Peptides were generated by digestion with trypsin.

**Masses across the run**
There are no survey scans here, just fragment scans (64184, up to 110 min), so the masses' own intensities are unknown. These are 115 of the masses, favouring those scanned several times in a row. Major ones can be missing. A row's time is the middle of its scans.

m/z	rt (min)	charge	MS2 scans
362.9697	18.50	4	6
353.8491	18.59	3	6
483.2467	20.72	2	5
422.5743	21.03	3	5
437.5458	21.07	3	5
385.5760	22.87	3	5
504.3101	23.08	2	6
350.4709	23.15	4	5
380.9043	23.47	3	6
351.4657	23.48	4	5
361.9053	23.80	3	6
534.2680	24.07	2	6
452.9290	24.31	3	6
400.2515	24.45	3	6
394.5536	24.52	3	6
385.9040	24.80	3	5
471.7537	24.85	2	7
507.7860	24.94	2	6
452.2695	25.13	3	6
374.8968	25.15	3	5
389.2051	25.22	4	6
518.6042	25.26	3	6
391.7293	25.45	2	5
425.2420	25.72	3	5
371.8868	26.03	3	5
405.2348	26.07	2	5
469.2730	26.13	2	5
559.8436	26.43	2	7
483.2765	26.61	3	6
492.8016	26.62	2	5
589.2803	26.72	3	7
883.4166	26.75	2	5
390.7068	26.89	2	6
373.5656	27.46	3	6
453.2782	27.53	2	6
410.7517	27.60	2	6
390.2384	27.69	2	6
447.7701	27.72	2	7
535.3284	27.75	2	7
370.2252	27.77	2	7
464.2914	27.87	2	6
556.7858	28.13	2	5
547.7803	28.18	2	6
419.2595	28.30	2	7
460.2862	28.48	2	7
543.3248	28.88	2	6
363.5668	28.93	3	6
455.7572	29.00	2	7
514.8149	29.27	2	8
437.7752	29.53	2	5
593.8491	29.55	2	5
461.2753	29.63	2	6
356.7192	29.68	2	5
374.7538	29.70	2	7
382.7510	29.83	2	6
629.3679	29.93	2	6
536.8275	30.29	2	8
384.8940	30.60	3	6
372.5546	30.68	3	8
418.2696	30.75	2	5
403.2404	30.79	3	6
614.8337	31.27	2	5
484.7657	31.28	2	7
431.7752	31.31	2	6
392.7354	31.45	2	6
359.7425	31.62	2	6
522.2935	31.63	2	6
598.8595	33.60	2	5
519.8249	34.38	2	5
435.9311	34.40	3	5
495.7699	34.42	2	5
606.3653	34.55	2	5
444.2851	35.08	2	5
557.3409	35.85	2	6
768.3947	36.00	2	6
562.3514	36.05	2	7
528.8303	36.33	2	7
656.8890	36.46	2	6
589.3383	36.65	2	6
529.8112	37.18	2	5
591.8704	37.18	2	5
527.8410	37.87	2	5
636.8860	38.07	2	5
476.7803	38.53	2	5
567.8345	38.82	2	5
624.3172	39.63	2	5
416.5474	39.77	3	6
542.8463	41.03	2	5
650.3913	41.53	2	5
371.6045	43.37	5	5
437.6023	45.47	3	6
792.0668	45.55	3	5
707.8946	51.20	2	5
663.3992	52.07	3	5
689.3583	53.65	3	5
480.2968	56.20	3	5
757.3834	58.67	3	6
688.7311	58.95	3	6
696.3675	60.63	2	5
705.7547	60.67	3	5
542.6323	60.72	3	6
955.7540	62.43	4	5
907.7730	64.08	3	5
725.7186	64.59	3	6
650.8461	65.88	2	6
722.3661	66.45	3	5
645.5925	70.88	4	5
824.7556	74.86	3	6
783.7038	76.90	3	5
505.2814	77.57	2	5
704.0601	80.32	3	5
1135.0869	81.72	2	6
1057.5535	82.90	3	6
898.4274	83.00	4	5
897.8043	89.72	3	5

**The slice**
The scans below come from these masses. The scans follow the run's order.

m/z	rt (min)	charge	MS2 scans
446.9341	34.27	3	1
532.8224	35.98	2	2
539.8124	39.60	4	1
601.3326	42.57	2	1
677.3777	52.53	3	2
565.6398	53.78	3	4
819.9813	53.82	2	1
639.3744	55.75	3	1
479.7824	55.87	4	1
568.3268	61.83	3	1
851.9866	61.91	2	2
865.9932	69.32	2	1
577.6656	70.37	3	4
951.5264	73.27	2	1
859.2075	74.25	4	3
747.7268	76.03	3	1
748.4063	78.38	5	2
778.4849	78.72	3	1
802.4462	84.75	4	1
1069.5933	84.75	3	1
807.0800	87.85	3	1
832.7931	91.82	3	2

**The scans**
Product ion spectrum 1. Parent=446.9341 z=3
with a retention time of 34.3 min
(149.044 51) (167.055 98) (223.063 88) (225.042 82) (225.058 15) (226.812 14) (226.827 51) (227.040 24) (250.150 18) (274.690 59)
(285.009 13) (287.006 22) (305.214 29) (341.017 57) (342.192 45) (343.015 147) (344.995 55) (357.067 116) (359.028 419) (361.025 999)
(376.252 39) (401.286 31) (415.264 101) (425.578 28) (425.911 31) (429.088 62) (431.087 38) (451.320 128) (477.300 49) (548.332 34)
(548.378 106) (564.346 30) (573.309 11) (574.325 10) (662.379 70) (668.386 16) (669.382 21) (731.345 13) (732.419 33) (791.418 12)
Identified fragments: 274.690 [y2²⁺]; 305.214 [intact tag]; 376.252 [b1]; 451.320 [y1]; 477.300 [b2]; 548.332 [b3]; 548.378 [y2]; 662.379 [b4]; 791.418 [b5]
Best candidate: (tmtpro)-ATANEPK(tmtpro), confident

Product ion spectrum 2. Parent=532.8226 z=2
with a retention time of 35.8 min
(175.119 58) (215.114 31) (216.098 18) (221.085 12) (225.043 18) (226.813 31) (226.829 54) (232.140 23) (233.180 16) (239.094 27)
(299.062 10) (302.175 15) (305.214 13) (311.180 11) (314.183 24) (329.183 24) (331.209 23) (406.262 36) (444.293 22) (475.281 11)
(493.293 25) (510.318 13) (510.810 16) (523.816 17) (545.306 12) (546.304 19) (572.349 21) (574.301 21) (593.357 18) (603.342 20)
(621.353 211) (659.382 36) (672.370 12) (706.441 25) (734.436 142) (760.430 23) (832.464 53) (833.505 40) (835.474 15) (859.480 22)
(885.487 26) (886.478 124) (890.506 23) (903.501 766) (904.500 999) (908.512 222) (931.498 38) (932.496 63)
Identified fragments: 175.119 [y1]; 215.114 [y2-NH3]; 232.140 [y2]; 305.214 [intact tag]; 314.183 [y3-NH3]; 329.183 [int(SQI)]; 331.209 [y3]; 406.262 [b1]; 444.293 [y4]; 475.281 [b2-H2O]; 493.293 [b2]; 523.816 [precursor-H2O²⁺]; 572.349 [y5]; 593.357 [a3]; 603.342 [b3-H2O]; 621.353 [b3]; 659.382 [y6]; 706.441 [a4]; 734.436 [b4]; 833.505 [b5]
Best candidate: (tmtpro)-TSQIVGR, confident

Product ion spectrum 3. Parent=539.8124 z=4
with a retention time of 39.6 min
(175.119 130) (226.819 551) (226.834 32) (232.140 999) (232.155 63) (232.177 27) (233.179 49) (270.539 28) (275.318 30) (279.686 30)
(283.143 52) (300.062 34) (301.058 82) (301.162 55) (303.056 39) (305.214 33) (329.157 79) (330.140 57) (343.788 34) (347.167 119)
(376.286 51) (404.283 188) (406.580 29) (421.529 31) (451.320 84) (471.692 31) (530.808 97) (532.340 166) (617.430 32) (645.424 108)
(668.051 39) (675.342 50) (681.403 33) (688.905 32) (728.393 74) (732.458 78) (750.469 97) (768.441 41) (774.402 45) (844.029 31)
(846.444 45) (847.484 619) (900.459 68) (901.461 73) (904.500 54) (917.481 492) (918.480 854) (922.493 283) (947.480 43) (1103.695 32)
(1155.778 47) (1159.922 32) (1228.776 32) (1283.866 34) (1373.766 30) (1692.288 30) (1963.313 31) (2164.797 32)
Identified fragments: none made
Best candidate: unassigned

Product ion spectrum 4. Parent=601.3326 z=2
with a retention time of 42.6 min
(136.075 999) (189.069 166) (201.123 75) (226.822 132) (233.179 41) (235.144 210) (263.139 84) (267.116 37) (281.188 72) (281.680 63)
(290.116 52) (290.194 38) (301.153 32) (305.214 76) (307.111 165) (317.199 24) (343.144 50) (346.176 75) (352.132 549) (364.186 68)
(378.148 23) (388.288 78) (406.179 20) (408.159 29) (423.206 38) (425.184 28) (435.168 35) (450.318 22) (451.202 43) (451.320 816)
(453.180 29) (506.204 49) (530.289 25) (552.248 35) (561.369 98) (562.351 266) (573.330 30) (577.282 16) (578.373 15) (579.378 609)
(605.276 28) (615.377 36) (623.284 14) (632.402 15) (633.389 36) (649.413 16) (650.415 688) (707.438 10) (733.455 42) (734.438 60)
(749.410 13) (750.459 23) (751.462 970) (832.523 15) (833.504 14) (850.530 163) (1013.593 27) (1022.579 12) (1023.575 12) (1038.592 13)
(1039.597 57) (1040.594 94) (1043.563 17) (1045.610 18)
Identified fragments: 136.075 [immonium Y]; 189.069 [b2]; 201.123 [int(VT)]; 235.144 [int(YV-CO)]; 263.139 [int(YV)]; 301.153 [int(TAQ)]; 305.214 [intact tag]; 346.176 [int(YVT-H2O)]; 352.132 [b3]; 364.186 [int(YVT)]; 423.206 [a4]; 451.202 [b4]; 451.320 [y1]; 552.248 [b5]; 561.369 [y2-H2O]; 562.351 [y2-NH3]; 579.378 [y2]; 605.276 [b6-H2O]; 623.284 [b6]; 632.402 [y3-H2O]; 633.389 [y3-NH3]; 650.415 [y3]; 733.455 [y4-H2O]; 734.438 [y4-NH3]; 751.462 [y4]; 832.523 [y5-H2O]; 833.504 [y5-NH3]; 850.530 [y5]; 1013.593 [y6]
Best candidate: GMYVTAQK(tmtpro), confident

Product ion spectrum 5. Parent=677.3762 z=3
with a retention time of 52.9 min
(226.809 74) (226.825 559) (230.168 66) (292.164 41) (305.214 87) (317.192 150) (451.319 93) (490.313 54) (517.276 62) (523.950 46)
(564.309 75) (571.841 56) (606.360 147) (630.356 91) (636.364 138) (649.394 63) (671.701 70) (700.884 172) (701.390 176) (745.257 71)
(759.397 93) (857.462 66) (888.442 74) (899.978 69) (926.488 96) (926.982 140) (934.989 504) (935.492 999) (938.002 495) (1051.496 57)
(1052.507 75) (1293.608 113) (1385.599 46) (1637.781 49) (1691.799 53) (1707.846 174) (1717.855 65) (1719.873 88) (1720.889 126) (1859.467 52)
Identified fragments: 305.214 [intact tag]; 317.192 [y3]; 490.313 [b3²⁺]; 517.276 [y5]; 571.841 [b4²⁺]; 630.356 [y6]; 636.364 [b5²⁺]; 671.701 [precursor-NH3³⁺]; 700.884 [b6²⁺]; 701.390 [b6²⁺ M+1]; 759.397 [y7]; 857.462 [b9²⁺]; 888.442 [y8]; 1051.496 [y9]; 1052.507 [y9 M+1]; 1293.608 [y11]
Best candidate: (tmtpro)-K(tmtpro)NQYEEIAQ(deam)AAR, confident

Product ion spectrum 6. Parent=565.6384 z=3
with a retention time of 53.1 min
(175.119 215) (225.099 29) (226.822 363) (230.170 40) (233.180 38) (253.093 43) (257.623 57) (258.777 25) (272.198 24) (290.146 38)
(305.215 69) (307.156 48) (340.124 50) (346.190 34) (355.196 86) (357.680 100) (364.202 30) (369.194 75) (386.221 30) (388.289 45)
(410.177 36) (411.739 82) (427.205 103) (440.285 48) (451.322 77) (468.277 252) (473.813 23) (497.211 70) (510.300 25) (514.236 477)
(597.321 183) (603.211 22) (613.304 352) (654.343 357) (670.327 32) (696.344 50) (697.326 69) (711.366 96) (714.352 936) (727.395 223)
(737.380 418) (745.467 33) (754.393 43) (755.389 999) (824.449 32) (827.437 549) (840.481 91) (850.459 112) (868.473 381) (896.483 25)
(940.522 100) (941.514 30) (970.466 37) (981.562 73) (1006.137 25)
Identified fragments: 175.119 [y1]; 225.099 [int(SH)]; 253.093 [int(HD)]; 257.623 [y4²⁺]; 290.146 [y2]; 305.215 [intact tag]; 307.156 [y5²⁺]; 340.124 [int(SHD)]; 357.680 [y6²⁺]; 410.177 [y3-NH3]; 427.205 [y3]; 440.285 [a1]; 468.277 [b1]; 497.211 [y4-NH3]; 514.236 [y4]; 597.321 [b2]; 613.304 [y5]; 654.343 [b3]; 696.344 [y6-H2O]; 697.326 [y6-NH3]; 714.352 [y6]; 727.395 [a4]; 737.380 [b4-H2O]; 755.389 [b4]; 827.437 [y7]; 840.481 [a5]; 850.459 [b5-H2O]; 868.473 [b5]; 940.522 [y8]; 981.562 [b6]
Best candidate: (tmtpro)-YEGTIITVSHDR, confident

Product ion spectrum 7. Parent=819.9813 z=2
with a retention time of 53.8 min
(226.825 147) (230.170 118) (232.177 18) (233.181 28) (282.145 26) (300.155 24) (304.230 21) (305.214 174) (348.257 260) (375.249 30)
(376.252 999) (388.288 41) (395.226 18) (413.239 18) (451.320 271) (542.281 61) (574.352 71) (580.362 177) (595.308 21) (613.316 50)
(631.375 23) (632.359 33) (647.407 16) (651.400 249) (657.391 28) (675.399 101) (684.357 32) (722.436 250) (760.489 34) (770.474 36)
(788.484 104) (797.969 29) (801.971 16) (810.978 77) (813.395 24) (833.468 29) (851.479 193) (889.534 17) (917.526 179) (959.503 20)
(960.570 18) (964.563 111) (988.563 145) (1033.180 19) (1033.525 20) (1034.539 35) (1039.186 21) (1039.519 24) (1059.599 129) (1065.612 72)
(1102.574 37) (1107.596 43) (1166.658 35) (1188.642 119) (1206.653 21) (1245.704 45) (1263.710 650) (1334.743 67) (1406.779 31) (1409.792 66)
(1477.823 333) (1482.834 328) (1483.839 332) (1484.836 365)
Identified fragments: 282.145 [int(PTT-H2O)]; 300.155 [int(PTT)]; 305.214 [intact tag]; 348.257 [a1]; 376.252 [b1]; 413.239 [int(PTTL)]; 451.320 [y1]; 542.281 [int(PTTLE)]; 574.352 [b3]; 580.362 [y2]; 613.316 [int(PTTLEA)]; 632.359 [y9²⁺]; 647.407 [a4]; 651.400 [y3]; 657.391 [b4-H2O]; 675.399 [b4]; 722.436 [y4]; 760.489 [a5]; 770.474 [b5-H2O]; 788.484 [b5]; 810.978 [precursor-H2O²⁺]; 833.468 [y5-H2O]; 851.479 [y5]; 889.534 [a6]; 917.526 [b6]; 960.570 [a7]; 964.563 [y6]; 988.563 [b7]; 1059.599 [b8]; 1065.612 [y7]; 1166.658 [y8]; 1188.642 [b9]; 1245.704 [y9-H2O]; 1263.710 [y9]
Best candidate: (tmtpro)-APTTLEAAEK(tmtpro), confident

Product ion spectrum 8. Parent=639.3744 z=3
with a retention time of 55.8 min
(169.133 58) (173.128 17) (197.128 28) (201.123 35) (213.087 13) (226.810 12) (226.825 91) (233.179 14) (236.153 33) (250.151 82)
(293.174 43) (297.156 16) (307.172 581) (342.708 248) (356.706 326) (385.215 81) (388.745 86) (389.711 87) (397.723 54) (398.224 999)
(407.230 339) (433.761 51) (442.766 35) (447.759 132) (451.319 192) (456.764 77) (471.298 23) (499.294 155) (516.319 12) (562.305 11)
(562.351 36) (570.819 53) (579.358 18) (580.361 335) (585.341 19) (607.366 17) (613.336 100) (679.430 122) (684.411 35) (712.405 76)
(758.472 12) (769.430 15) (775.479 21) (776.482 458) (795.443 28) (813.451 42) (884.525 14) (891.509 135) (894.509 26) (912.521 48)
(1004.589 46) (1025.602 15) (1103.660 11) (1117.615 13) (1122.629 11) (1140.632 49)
Identified fragments: 169.133 [int(PV-CO)]; 173.128 [int(VT-CO)]; 197.128 [int(PV)]; 201.123 [int(VT)]; 213.087 [int(DP)]; 250.151 [b2²⁺]; 307.172 [b3²⁺]; 356.706 [b4²⁺]; 388.745 [y4²⁺]; 398.224 [b5-H2O²⁺]; 407.230 [b5²⁺]; 447.759 [b6-H2O²⁺]; 451.319 [y1]; 456.764 [b6²⁺]; 471.298 [a2]; 499.294 [b2]; 562.305 [b8-NH3²⁺]; 562.351 [y2-H2O]; 570.819 [b8²⁺]; 580.361 [y2]; 585.341 [a3]; 613.336 [b3]; 679.430 [y3]; 684.411 [a4]; 712.405 [b4]; 758.472 [y4-H2O]; 769.430 [y11-NH3²⁺]; 776.482 [y4]; 795.443 [b5-H2O]; 813.451 [b5]; 884.525 [a6]; 891.509 [y5]; 894.509 [b6-H2O]; 912.521 [b6]; 1004.589 [y6]; 1025.602 [b7]; 1103.660 [y7]; 1122.629 [b8-H2O]; 1140.632 [b8]
Best candidate: (tmtpro)-GHNVTVIDPVEK(tmtpro), confident

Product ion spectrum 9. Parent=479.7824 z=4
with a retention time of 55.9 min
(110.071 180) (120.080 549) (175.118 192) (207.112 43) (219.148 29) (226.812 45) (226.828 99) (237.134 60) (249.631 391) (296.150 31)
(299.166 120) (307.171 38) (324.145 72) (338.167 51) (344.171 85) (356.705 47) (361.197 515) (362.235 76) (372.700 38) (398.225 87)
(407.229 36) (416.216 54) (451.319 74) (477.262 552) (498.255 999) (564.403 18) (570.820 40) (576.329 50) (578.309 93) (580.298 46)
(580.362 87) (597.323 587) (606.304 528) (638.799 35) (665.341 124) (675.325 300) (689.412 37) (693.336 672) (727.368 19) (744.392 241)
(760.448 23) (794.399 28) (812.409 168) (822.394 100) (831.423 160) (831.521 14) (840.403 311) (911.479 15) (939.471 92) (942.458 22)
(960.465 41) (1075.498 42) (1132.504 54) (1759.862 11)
The same neutral mass as scan 8, at another charge and at about the same time. Recurring here: scan 8's b3²⁺, b4²⁺, b5²⁺, b8²⁺, y1 and y2.
Identified fragments: 110.071 [immonium H]; 307.171 [b3²⁺]; 356.705 [b4²⁺]; 362.235 [b1]; 398.225 [b5-H2O²⁺]; 407.229 [b5²⁺]; 451.319 [y1]; 570.820 [b8²⁺]; 580.362 [y2]
Best candidate: (tmtpro)-GHNVTVIDPVEK(tmtpro), probable
Probable second peptide in the scan: (tmtpro)-GDESFVHWR (3+, m/z 479.58): 175.118 [y1]; 361.197 [y2]; 477.262 [b2]; 498.255 [y3]; 597.323 [y4]; 606.304 [b3]; 693.336 [b4]; 744.392 [y5]; 831.423 [y6]; 840.403 [b5]; 939.471 [b6]; 960.465 [y7]; 1075.498 [y8]

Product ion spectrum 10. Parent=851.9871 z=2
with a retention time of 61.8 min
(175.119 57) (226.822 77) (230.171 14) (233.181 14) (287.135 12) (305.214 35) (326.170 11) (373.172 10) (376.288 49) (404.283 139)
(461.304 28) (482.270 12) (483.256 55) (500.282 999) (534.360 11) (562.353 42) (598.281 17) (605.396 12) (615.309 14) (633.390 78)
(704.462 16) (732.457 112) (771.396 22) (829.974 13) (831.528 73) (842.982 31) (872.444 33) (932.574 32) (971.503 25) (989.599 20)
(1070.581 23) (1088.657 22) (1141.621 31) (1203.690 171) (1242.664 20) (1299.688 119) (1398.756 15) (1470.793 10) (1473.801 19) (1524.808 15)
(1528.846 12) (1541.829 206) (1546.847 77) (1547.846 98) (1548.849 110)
Identified fragments: 175.119 [y1]; 287.135 [y2-NH3]; 305.214 [intact tag]; 326.170 [int(PVE)]; 373.172 [int(TGVD)]; 376.288 [a1]; 404.283 [b1]; 461.304 [b2]; 482.270 [y4-H2O]; 483.256 [y4-NH3]; 500.282 [y4]; 534.360 [a3]; 562.353 [b3]; 598.281 [y5-NH3]; 605.396 [a4]; 615.309 [y5]; 633.390 [b4]; 704.462 [a5]; 732.457 [b5]; 771.396 [y7]; 831.528 [b6]; 842.982 [precursor-H2O²⁺]; 872.444 [y8]; 932.574 [b7]; 971.503 [y9]; 989.599 [b8]; 1070.581 [y10]; 1088.657 [b9]; 1141.621 [y11]; 1203.690 [b10]; 1242.664 [y12]; 1299.688 [y13]; 1528.846 [b13]
Best candidate: (tmtpro)-VGTAVVTGVDPVER, confident

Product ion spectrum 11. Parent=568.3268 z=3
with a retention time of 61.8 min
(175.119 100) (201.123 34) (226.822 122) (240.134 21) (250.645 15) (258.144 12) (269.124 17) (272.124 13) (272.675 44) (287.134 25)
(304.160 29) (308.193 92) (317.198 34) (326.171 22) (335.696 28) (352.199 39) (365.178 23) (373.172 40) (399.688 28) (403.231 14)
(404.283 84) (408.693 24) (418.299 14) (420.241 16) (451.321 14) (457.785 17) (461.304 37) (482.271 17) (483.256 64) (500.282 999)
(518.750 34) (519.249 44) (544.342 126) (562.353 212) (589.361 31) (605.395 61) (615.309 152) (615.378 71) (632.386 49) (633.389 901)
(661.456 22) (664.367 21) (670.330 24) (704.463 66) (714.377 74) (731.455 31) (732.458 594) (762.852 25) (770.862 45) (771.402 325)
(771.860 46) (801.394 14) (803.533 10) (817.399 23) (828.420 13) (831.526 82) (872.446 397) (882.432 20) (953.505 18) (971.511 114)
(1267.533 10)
Same neutral mass as scan 10, in a different charge state and at about the same time. Recurring here: that scan's b5, b6, y1, y4, y5, y7, y8 and y9.
Identified fragments: 175.119 [y1]; 201.123 [int(VT)]; 240.134 [int(VTG-H2O)]; 250.645 [y4²⁺]; 258.144 [int(VTG)]; 272.124 [int(GVD)]; 287.134 [y2-NH3]; 304.160 [y2]; 326.171 [int(PVE)]; 373.172 [int(TGVD)]; 403.231 [y3]; 404.283 [b1]; 461.304 [b2]; 482.271 [y4-H2O]; 483.256 [y4-NH3]; 500.282 [y4]; 544.342 [b3-H2O]; 562.353 [b3]; 605.395 [a4]; 615.309 [y5]; 615.378 [b4-H2O]; 633.389 [b4]; 704.463 [a5]; 714.377 [y6]; 732.458 [b5]; 771.402 [y7]; 803.533 [a6]; 831.526 [b6]; 872.446 [y8]; 953.505 [y9-H2O]; 971.511 [y9]
Best candidate: (tmtpro)-VGTAVVTGVDPVER, confident

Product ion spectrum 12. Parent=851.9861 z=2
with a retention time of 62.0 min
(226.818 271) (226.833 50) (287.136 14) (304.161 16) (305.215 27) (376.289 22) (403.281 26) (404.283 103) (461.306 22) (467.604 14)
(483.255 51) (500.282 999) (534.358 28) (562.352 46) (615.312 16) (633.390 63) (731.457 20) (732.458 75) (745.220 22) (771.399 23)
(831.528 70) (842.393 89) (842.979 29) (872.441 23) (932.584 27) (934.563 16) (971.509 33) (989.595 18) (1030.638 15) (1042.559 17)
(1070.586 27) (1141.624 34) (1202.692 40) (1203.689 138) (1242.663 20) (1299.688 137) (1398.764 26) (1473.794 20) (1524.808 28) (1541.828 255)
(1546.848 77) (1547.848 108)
The same neutral mass as scan 11, at another charge and at about the same time. Shared peaks include that scan's b5, b6, y2, y4, y5, y7, y8 and y9.
Identified fragments: 287.136 [y2-NH3]; 304.161 [y2]; 305.215 [intact tag]; 376.289 [a1]; 404.283 [b1]; 461.306 [b2]; 483.255 [y4-NH3]; 500.282 [y4]; 534.358 [a3]; 562.352 [b3]; 615.312 [y5]; 633.390 [b4]; 732.458 [b5]; 771.399 [y7]; 831.528 [b6]; 842.979 [precursor-H2O²⁺]; 872.441 [y8]; 932.584 [b7]; 971.509 [y9]; 989.595 [b8]; 1070.586 [y10]; 1141.624 [y11]; 1203.689 [b10]; 1242.663 [y12]; 1299.688 [y13]
Best candidate: (tmtpro)-VGTAVVTGVDPVER, confident

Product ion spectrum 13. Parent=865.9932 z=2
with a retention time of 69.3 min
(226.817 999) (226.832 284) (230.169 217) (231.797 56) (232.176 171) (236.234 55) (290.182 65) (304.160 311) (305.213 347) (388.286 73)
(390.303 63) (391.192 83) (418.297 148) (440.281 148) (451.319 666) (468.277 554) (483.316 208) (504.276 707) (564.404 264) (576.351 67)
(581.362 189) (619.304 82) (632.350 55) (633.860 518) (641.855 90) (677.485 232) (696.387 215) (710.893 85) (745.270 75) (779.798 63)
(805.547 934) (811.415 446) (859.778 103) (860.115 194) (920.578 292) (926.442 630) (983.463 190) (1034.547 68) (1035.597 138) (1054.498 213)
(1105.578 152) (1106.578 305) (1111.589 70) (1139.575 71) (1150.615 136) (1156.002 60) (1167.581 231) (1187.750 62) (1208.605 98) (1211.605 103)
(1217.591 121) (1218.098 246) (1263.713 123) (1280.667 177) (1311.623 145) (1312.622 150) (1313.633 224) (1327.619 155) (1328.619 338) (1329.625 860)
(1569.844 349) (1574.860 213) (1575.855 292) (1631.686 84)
Identified fragments: 305.213 [intact tag]; 440.281 [a1]; 451.319 [y1]; 468.277 [b1]; 564.404 [y2]; 581.362 [b2]; 677.485 [y3]; 696.387 [b3]; 805.547 [y5]; 811.415 [b4]; 920.578 [y6]; 926.442 [b5]; 983.463 [b6]; 1035.597 [y7]; 1054.498 [b7]; 1150.615 [y8]; 1167.581 [b8]; 1263.713 [y9]; 1280.667 [b9]
Best candidate: (tmtpro)-YIDDN(deam)GALLK(tmtpro), confident

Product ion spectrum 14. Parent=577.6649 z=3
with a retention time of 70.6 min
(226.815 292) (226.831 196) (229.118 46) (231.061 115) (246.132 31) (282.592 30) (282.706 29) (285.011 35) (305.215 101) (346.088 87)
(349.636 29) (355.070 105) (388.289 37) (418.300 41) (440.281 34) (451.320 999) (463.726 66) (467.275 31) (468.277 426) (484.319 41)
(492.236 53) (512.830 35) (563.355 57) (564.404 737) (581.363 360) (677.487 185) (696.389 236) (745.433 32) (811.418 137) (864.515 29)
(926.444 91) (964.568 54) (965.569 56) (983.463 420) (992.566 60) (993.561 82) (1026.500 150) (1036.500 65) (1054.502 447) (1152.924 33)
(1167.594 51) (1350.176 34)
The same neutral mass as scan 13, in a different charge state. Recurring here: scan 13's b4, b5, b6, b7, b8, y1, y2 and y3.
Identified fragments: 229.118 [int(ID)]; 231.061 [int(DD)]; 282.706 [y2²⁺]; 305.215 [intact tag]; 346.088 [int(DDN(deam))]; 440.281 [a1]; 451.320 [y1]; 468.277 [b1]; 563.355 [b2-H2O]; 564.404 [y2]; 581.363 [b2]; 677.487 [y3]; 696.389 [b3]; 811.418 [b4]; 926.444 [b5]; 983.463 [b6]; 1036.500 [b7-H2O]; 1054.502 [b7]; 1167.594 [b8]
Best candidate: (tmtpro)-YIDDN(deam)GALLK(tmtpro), confident

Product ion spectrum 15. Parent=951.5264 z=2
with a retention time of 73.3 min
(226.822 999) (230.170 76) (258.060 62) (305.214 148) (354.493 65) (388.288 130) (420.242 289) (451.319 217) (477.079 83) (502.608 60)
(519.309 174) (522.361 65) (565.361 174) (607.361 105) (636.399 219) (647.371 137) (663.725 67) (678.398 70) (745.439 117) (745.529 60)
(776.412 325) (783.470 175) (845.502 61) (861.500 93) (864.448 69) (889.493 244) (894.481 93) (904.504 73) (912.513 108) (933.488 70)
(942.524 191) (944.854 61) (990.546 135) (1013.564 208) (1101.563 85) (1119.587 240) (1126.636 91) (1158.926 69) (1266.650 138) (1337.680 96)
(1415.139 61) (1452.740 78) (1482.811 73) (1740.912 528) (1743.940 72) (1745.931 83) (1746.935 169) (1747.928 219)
Identified fragments: 305.214 [intact tag]; 420.242 [b1]; 451.319 [y1]; 519.309 [b2]; 565.361 [y2]; 636.399 [y3]; 647.371 [b3]; 776.412 [b4]; 783.470 [y4]; 861.500 [a5]; 889.493 [b5]; 912.513 [y5]; 942.524 [precursor-H2O²⁺]; 990.546 [b6]; 1013.564 [y6]; 1101.563 [b7-H2O]; 1119.587 [b7]; 1126.636 [y7]; 1266.650 [b8]; 1337.680 [b9]; 1482.811 [y10]
Best candidate: (tmtpro)-DVQELTEFANK(tmtpro), confident

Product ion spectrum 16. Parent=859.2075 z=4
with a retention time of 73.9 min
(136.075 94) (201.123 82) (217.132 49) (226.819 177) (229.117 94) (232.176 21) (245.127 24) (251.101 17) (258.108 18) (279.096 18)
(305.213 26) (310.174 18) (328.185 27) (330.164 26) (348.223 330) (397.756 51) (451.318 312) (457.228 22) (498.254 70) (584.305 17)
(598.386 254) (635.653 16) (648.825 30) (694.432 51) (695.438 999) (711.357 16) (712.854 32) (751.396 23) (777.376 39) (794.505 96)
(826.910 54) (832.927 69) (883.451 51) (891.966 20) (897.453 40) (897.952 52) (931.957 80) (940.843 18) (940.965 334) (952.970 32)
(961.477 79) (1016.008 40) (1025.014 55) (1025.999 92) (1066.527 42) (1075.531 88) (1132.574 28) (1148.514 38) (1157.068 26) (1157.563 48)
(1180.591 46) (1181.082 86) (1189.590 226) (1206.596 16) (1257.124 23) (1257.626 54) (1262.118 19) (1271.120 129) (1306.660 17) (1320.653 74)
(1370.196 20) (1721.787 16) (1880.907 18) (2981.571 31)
Identified fragments: 136.075 [immonium Y]; 201.123 [a2]; 217.132 [int(PF-CO)]; 229.117 [b2]; 245.127 [int(PF)]; 251.101 [int(DY-CO)]; 258.108 [int(EQ)]; 279.096 [int(DY)]; 305.213 [intact tag]; 310.174 [b3-H2O]; 328.185 [b3]; 330.164 [int(TLD)]; 348.223 [y3²⁺]; 397.756 [y4²⁺]; 451.318 [y1]; 457.228 [b4]; 498.254 [int(PATLD)]; 598.386 [y2]; 695.438 [y3]; 794.505 [y4]; 883.451 [b12²⁺]; 931.957 [b13-H2O²⁺]; 940.965 [b13²⁺]; 1016.008 [b15-H2O²⁺]; 1025.014 [b15²⁺]; 1066.527 [b16-H2O²⁺]; 1075.531 [b16²⁺]; 1148.514 [b9]; 1180.591 [b18-H2O²⁺]; 1181.082 [b18-NH3²⁺]; 1189.590 [b18²⁺]; 1262.118 [b19-H2O²⁺]; 1271.120 [b19²⁺]; 1320.653 [b20²⁺]; 1370.196 [b21²⁺]; 1880.907 [b13]
Best candidate: EVVEQEYRDQGK(tmtpro)DPATLDYVVPFK(tmtpro), confident

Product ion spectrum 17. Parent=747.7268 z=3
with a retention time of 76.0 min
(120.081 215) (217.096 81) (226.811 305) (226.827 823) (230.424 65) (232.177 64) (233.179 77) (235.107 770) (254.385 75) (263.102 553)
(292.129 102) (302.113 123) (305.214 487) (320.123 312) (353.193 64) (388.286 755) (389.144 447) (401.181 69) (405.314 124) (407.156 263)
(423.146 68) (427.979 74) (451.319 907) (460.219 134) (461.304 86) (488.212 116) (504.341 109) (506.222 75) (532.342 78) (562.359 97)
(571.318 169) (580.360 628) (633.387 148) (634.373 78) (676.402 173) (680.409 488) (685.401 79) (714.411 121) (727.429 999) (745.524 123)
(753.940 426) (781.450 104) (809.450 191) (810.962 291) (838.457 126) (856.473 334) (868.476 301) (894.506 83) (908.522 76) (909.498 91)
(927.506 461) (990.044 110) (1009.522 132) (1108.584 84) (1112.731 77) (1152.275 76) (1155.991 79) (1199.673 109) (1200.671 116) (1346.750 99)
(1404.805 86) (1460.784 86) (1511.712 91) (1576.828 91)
Identified fragments: 120.081 [immonium F]; 235.107 [a2]; 263.102 [b2]; 292.129 [a3]; 302.113 [b3-H2O]; 305.214 [intact tag]; 320.123 [b3]; 389.144 [b4-H2O]; 407.156 [b4]; 451.319 [y1]; 488.212 [b5-H2O]; 504.341 [int(K(tmtpro)A)]; 506.222 [b5]; 580.360 [y2]; 633.387 [int(K(tmtpro)AE)]; 680.409 [y6²⁺]; 727.429 [y3]; 753.940 [y7²⁺]; 809.450 [int(DNFK(tmtpro))]; 810.962 [y8²⁺]; 838.457 [y4-H2O]; 856.473 [y4]; 868.476 [y9²⁺]; 909.498 [y5-H2O]; 927.506 [y5]; 990.044 [y12²⁺]
Best candidate: DFGSVDNFK(tmtpro)AEFEK(tmtpro), confident

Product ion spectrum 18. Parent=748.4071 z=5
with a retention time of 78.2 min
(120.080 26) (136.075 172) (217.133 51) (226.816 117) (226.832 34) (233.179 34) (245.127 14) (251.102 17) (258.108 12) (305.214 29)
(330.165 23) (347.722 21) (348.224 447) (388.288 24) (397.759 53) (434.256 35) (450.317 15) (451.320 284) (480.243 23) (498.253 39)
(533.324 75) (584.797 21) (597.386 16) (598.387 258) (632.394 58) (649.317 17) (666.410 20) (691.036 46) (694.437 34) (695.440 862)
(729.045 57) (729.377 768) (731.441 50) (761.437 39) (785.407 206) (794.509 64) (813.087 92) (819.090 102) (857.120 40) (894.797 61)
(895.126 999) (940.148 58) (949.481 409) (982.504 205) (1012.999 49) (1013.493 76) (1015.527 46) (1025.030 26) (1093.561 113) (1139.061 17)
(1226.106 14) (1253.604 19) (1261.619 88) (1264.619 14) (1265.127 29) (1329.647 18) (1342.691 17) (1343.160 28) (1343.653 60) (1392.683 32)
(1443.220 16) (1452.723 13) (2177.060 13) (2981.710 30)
Relative to scan 16, the neutral mass is about 304.20 Da heavier. The peaks in common include scan 16's y1, y2, y3, y3²⁺, y4 and y4²⁺. Moved by the same mass: scan 16's b2 to 533.324, b3 to 632.394, b4 to 761.437, b9 to 1452.723.
Identified fragments: 120.080 [immonium F]; 136.075 [immonium Y]; 305.214 [intact tag]; 330.165 [int(TLD)]; 348.224 [y3²⁺]; 397.759 [y4²⁺]; 434.256 [b1]; 451.320 [y1]; 498.253 [int(PATLD)]; 533.324 [b2]; 598.387 [y2]; 632.394 [b3]; 695.440 [y3]; 729.045 [b13³⁺]; 761.437 [b4]; 794.509 [y4]; 894.797 [b18³⁺]; 1452.723 [b9]
Best candidate: (tmtpro)-EVVEQEYRDQGK(tmtpro)DPATLDYVVPFK(tmtpro), probable

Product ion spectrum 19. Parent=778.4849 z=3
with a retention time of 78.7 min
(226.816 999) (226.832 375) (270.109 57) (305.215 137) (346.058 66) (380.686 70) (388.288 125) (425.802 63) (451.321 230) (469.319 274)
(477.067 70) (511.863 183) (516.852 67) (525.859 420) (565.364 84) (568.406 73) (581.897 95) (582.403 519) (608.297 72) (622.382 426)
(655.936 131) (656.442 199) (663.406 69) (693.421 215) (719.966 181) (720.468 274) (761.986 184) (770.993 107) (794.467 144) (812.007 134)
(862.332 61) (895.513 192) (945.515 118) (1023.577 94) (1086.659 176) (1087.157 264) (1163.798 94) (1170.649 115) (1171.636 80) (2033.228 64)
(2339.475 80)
Identified fragments: 305.215 [intact tag]; 425.802 [b2²⁺]; 451.321 [y1]; 469.319 [b3²⁺]; 516.852 [b4-H2O²⁺]; 525.859 [b4²⁺]; 565.364 [y2]; 582.403 [b5²⁺]; 622.382 [y3]; 655.936 [b6²⁺]; 656.442 [b6²⁺ M+1]; 693.421 [y4]; 719.966 [b7²⁺]; 720.468 [b7²⁺ M+1]; 794.467 [y5]; 812.007 [b9-H2O²⁺]; 895.513 [y6]; 1023.577 [y7]; 1163.798 [b5]; 1170.649 [y8]
Best candidate: (tmtpro)-K(tmtpro)LSIIFQTTAGNK(tmtpro), confident

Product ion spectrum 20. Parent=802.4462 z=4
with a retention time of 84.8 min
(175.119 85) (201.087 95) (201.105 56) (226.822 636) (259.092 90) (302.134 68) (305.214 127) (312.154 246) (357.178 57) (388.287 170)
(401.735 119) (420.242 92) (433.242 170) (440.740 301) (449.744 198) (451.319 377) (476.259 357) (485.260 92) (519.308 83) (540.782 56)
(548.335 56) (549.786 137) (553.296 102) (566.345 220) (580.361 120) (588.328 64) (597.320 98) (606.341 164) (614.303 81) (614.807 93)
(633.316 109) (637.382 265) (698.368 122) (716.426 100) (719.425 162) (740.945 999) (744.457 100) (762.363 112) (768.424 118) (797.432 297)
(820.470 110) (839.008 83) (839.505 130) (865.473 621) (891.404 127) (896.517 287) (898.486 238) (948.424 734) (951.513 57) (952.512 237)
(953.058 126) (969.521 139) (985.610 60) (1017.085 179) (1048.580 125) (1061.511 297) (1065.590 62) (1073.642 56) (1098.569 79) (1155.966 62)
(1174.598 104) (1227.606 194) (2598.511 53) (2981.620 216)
Identified fragments: 175.119 [y1]; 305.214 [intact tag]; 312.154 [int(PVD)]; 357.178 [int(DLQ)]; 420.242 [b1]; 519.308 [b2]; 553.296 [int(PVDLQ)]; 588.328 [b3-H2O]; 606.341 [b3]; 633.316 [y5]; 719.425 [b4]; 740.945 [b8²⁺]; 744.457 [int(DK(tmtpro)PV)]; 762.363 [y6]; 820.470 [b5]; 839.008 [b10²⁺]; 839.505 [b10²⁺ M+1]; 891.404 [y7]; 896.517 [b11²⁺]; 948.424 [y8]; 953.058 [b12²⁺]; 1017.085 [b13²⁺]; 1048.580 [b7]; 1061.511 [y9]; 1073.642 [b14²⁺]; 1174.598 [y10]
Best candidate: (tmtpro)-DVSLTLDK(tmtpro)PVDLQLIGEETEVER, confident
Probable second peptide in the scan: (tmtpro)-YETVTAEELLSPMADK(tmtpro) (3+, m/z 802.43): 451.319 [y1]; 566.345 [y2]; 597.320 [b2]; 637.382 [y3]; 698.368 [b3]; 768.424 [y4]; 797.432 [b4]; 865.473 [y5]; 898.486 [b5]; 952.512 [y6]; 969.521 [b6]; 1065.590 [y7]; 1098.569 [b7]; 1227.606 [b8]

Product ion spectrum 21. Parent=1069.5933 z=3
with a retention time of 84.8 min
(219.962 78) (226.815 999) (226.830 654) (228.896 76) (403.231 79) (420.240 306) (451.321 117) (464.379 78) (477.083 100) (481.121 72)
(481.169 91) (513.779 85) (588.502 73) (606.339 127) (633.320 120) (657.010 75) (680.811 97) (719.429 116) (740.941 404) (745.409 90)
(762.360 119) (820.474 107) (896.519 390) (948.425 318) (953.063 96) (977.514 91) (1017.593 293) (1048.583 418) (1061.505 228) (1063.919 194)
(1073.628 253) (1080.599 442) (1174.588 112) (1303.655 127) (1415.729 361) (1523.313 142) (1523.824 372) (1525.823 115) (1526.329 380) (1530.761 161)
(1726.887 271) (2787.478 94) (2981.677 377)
The same neutral mass as scan 20, at another charge and at about the same time. The peaks in common include that scan's b11²⁺, b12²⁺, b14²⁺, y5, y6, y8, y9 and y10.
Identified fragments: 403.231 [y3]; 420.240 [b1]; 606.339 [b3]; 633.320 [y5]; 719.429 [b4]; 740.941 [b8²⁺]; 762.360 [y6]; 820.474 [b5]; 896.519 [b11²⁺]; 948.425 [y8]; 953.063 [b12²⁺]; 1048.583 [b7]; 1061.505 [y9]; 1063.919 [precursor-NH3³⁺]; 1073.628 [b14²⁺]; 1174.588 [y10]; 1415.729 [y12]; 1530.761 [y13]; 1726.887 [y15]
Best candidate: (tmtpro)-DVSLTLDK(tmtpro)PVDLQLIGEETEVER, confident

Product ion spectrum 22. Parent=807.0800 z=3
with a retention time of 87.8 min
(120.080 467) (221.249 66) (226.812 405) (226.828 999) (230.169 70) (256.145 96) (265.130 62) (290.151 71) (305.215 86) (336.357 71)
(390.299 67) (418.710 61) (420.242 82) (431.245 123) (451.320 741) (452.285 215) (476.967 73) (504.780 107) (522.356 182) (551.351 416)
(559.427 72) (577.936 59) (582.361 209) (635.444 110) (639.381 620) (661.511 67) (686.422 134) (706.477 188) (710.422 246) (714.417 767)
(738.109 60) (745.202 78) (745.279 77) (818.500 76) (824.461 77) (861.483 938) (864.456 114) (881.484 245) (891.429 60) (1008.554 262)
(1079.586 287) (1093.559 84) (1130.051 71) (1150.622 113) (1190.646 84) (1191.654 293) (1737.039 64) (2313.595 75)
Identified fragments: 120.080 [immonium F]; 290.151 [int(FAA)]; 305.215 [intact tag]; 451.320 [y1]; 452.285 [b1]; 551.351 [b2]; 582.361 [y2]; 639.381 [y3]; 686.422 [a3]; 710.422 [y4]; 714.417 [b3]; 824.461 [y5]; 861.483 [b4]; 864.456 [y6-NH3]; 881.484 [y6]; 1008.554 [b5]; 1079.586 [b6]; 1150.622 [b7]
Best candidate: (tmtpro)-FVYFFAAGDSEGNAGMK(tmtpro), confident

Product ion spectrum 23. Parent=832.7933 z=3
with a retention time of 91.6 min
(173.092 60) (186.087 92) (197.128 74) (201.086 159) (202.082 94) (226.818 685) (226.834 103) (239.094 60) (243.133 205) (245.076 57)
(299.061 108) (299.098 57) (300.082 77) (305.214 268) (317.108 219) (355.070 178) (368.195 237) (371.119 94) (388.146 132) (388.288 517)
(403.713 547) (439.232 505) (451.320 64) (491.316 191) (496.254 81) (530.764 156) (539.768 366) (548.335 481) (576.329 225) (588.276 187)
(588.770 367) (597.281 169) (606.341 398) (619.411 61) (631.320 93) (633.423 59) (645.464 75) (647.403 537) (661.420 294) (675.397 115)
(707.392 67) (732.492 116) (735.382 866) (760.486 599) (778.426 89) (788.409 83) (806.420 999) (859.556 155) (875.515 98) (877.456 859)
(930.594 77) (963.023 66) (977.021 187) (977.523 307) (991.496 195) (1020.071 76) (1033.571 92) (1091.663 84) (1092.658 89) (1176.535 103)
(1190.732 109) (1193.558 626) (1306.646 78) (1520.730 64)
Identified fragments: 243.133 [y2-H2O]; 299.098 [int(NSD-H2O)]; 305.214 [intact tag]; 317.108 [int(NSD)]; 388.146 [int(ANSD)]; 491.316 [b2]; 606.341 [b3]; 645.464 [int(K(tmtpro)LV)]; 647.403 [int(VDK(tmtpro))]; 661.420 [int(DK(tmtpro)L)]; 707.392 [a4]; 735.382 [b4]; 760.486 [int(IVDK(tmtpro))]; 778.426 [a5]; 788.409 [b5-H2O]; 806.420 [b5]; 877.456 [b6]; 977.021 [b13²⁺]; 977.523 [b13²⁺ M+1]; 991.496 [b7]; 1033.571 [b14²⁺]; 1091.663 [y7]; 1092.658 [y7 M+1]; 1176.535 [b9-NH3]; 1190.732 [y8]; 1193.558 [b9]; 1306.646 [b10]; 1520.730 [b12]
Best candidate: (tmtpro)-SVDEAANSDIVDK(tmtpro)LVAEL, confident

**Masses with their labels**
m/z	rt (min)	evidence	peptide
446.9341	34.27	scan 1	(tmtpro)-ATANEPK(tmtpro)
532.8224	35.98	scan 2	(tmtpro)-TSQIVGR
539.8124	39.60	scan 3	unlabelled
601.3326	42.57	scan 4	GMYVTAQK(tmtpro)
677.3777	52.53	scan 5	(tmtpro)-K(tmtpro)NQYEEIAQ(deam)AAR
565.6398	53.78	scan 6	(tmtpro)-YEGTIITVSHDR
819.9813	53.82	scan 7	(tmtpro)-APTTLEAAEK(tmtpro)
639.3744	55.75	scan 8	(tmtpro)-GHNVTVIDPVEK(tmtpro)
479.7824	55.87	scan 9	(tmtpro)-GHNVTVIDPVEK(tmtpro)
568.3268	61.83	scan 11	(tmtpro)-VGTAVVTGVDPVER
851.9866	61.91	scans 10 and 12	(tmtpro)-VGTAVVTGVDPVER
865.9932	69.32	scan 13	(tmtpro)-YIDDN(deam)GALLK(tmtpro)
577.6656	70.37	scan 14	(tmtpro)-YIDDN(deam)GALLK(tmtpro)
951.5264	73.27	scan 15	(tmtpro)-DVQELTEFANK(tmtpro)
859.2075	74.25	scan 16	EVVEQEYRDQGK(tmtpro)DPATLDYVVPFK(tmtpro)
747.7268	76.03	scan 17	DFGSVDNFK(tmtpro)AEFEK(tmtpro)
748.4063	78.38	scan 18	(tmtpro)-EVVEQEYRDQGK(tmtpro)DPATLDYVVPFK(tmtpro)
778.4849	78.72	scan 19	(tmtpro)-K(tmtpro)LSIIFQTTAGNK(tmtpro)
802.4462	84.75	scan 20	(tmtpro)-DVSLTLDK(tmtpro)PVDLQLIGEETEVER
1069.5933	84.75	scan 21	(tmtpro)-DVSLTLDK(tmtpro)PVDLQLIGEETEVER
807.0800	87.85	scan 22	(tmtpro)-FVYFFAAGDSEGNAGMK(tmtpro)
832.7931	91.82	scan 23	(tmtpro)-SVDEAANSDIVDK(tmtpro)LVAEL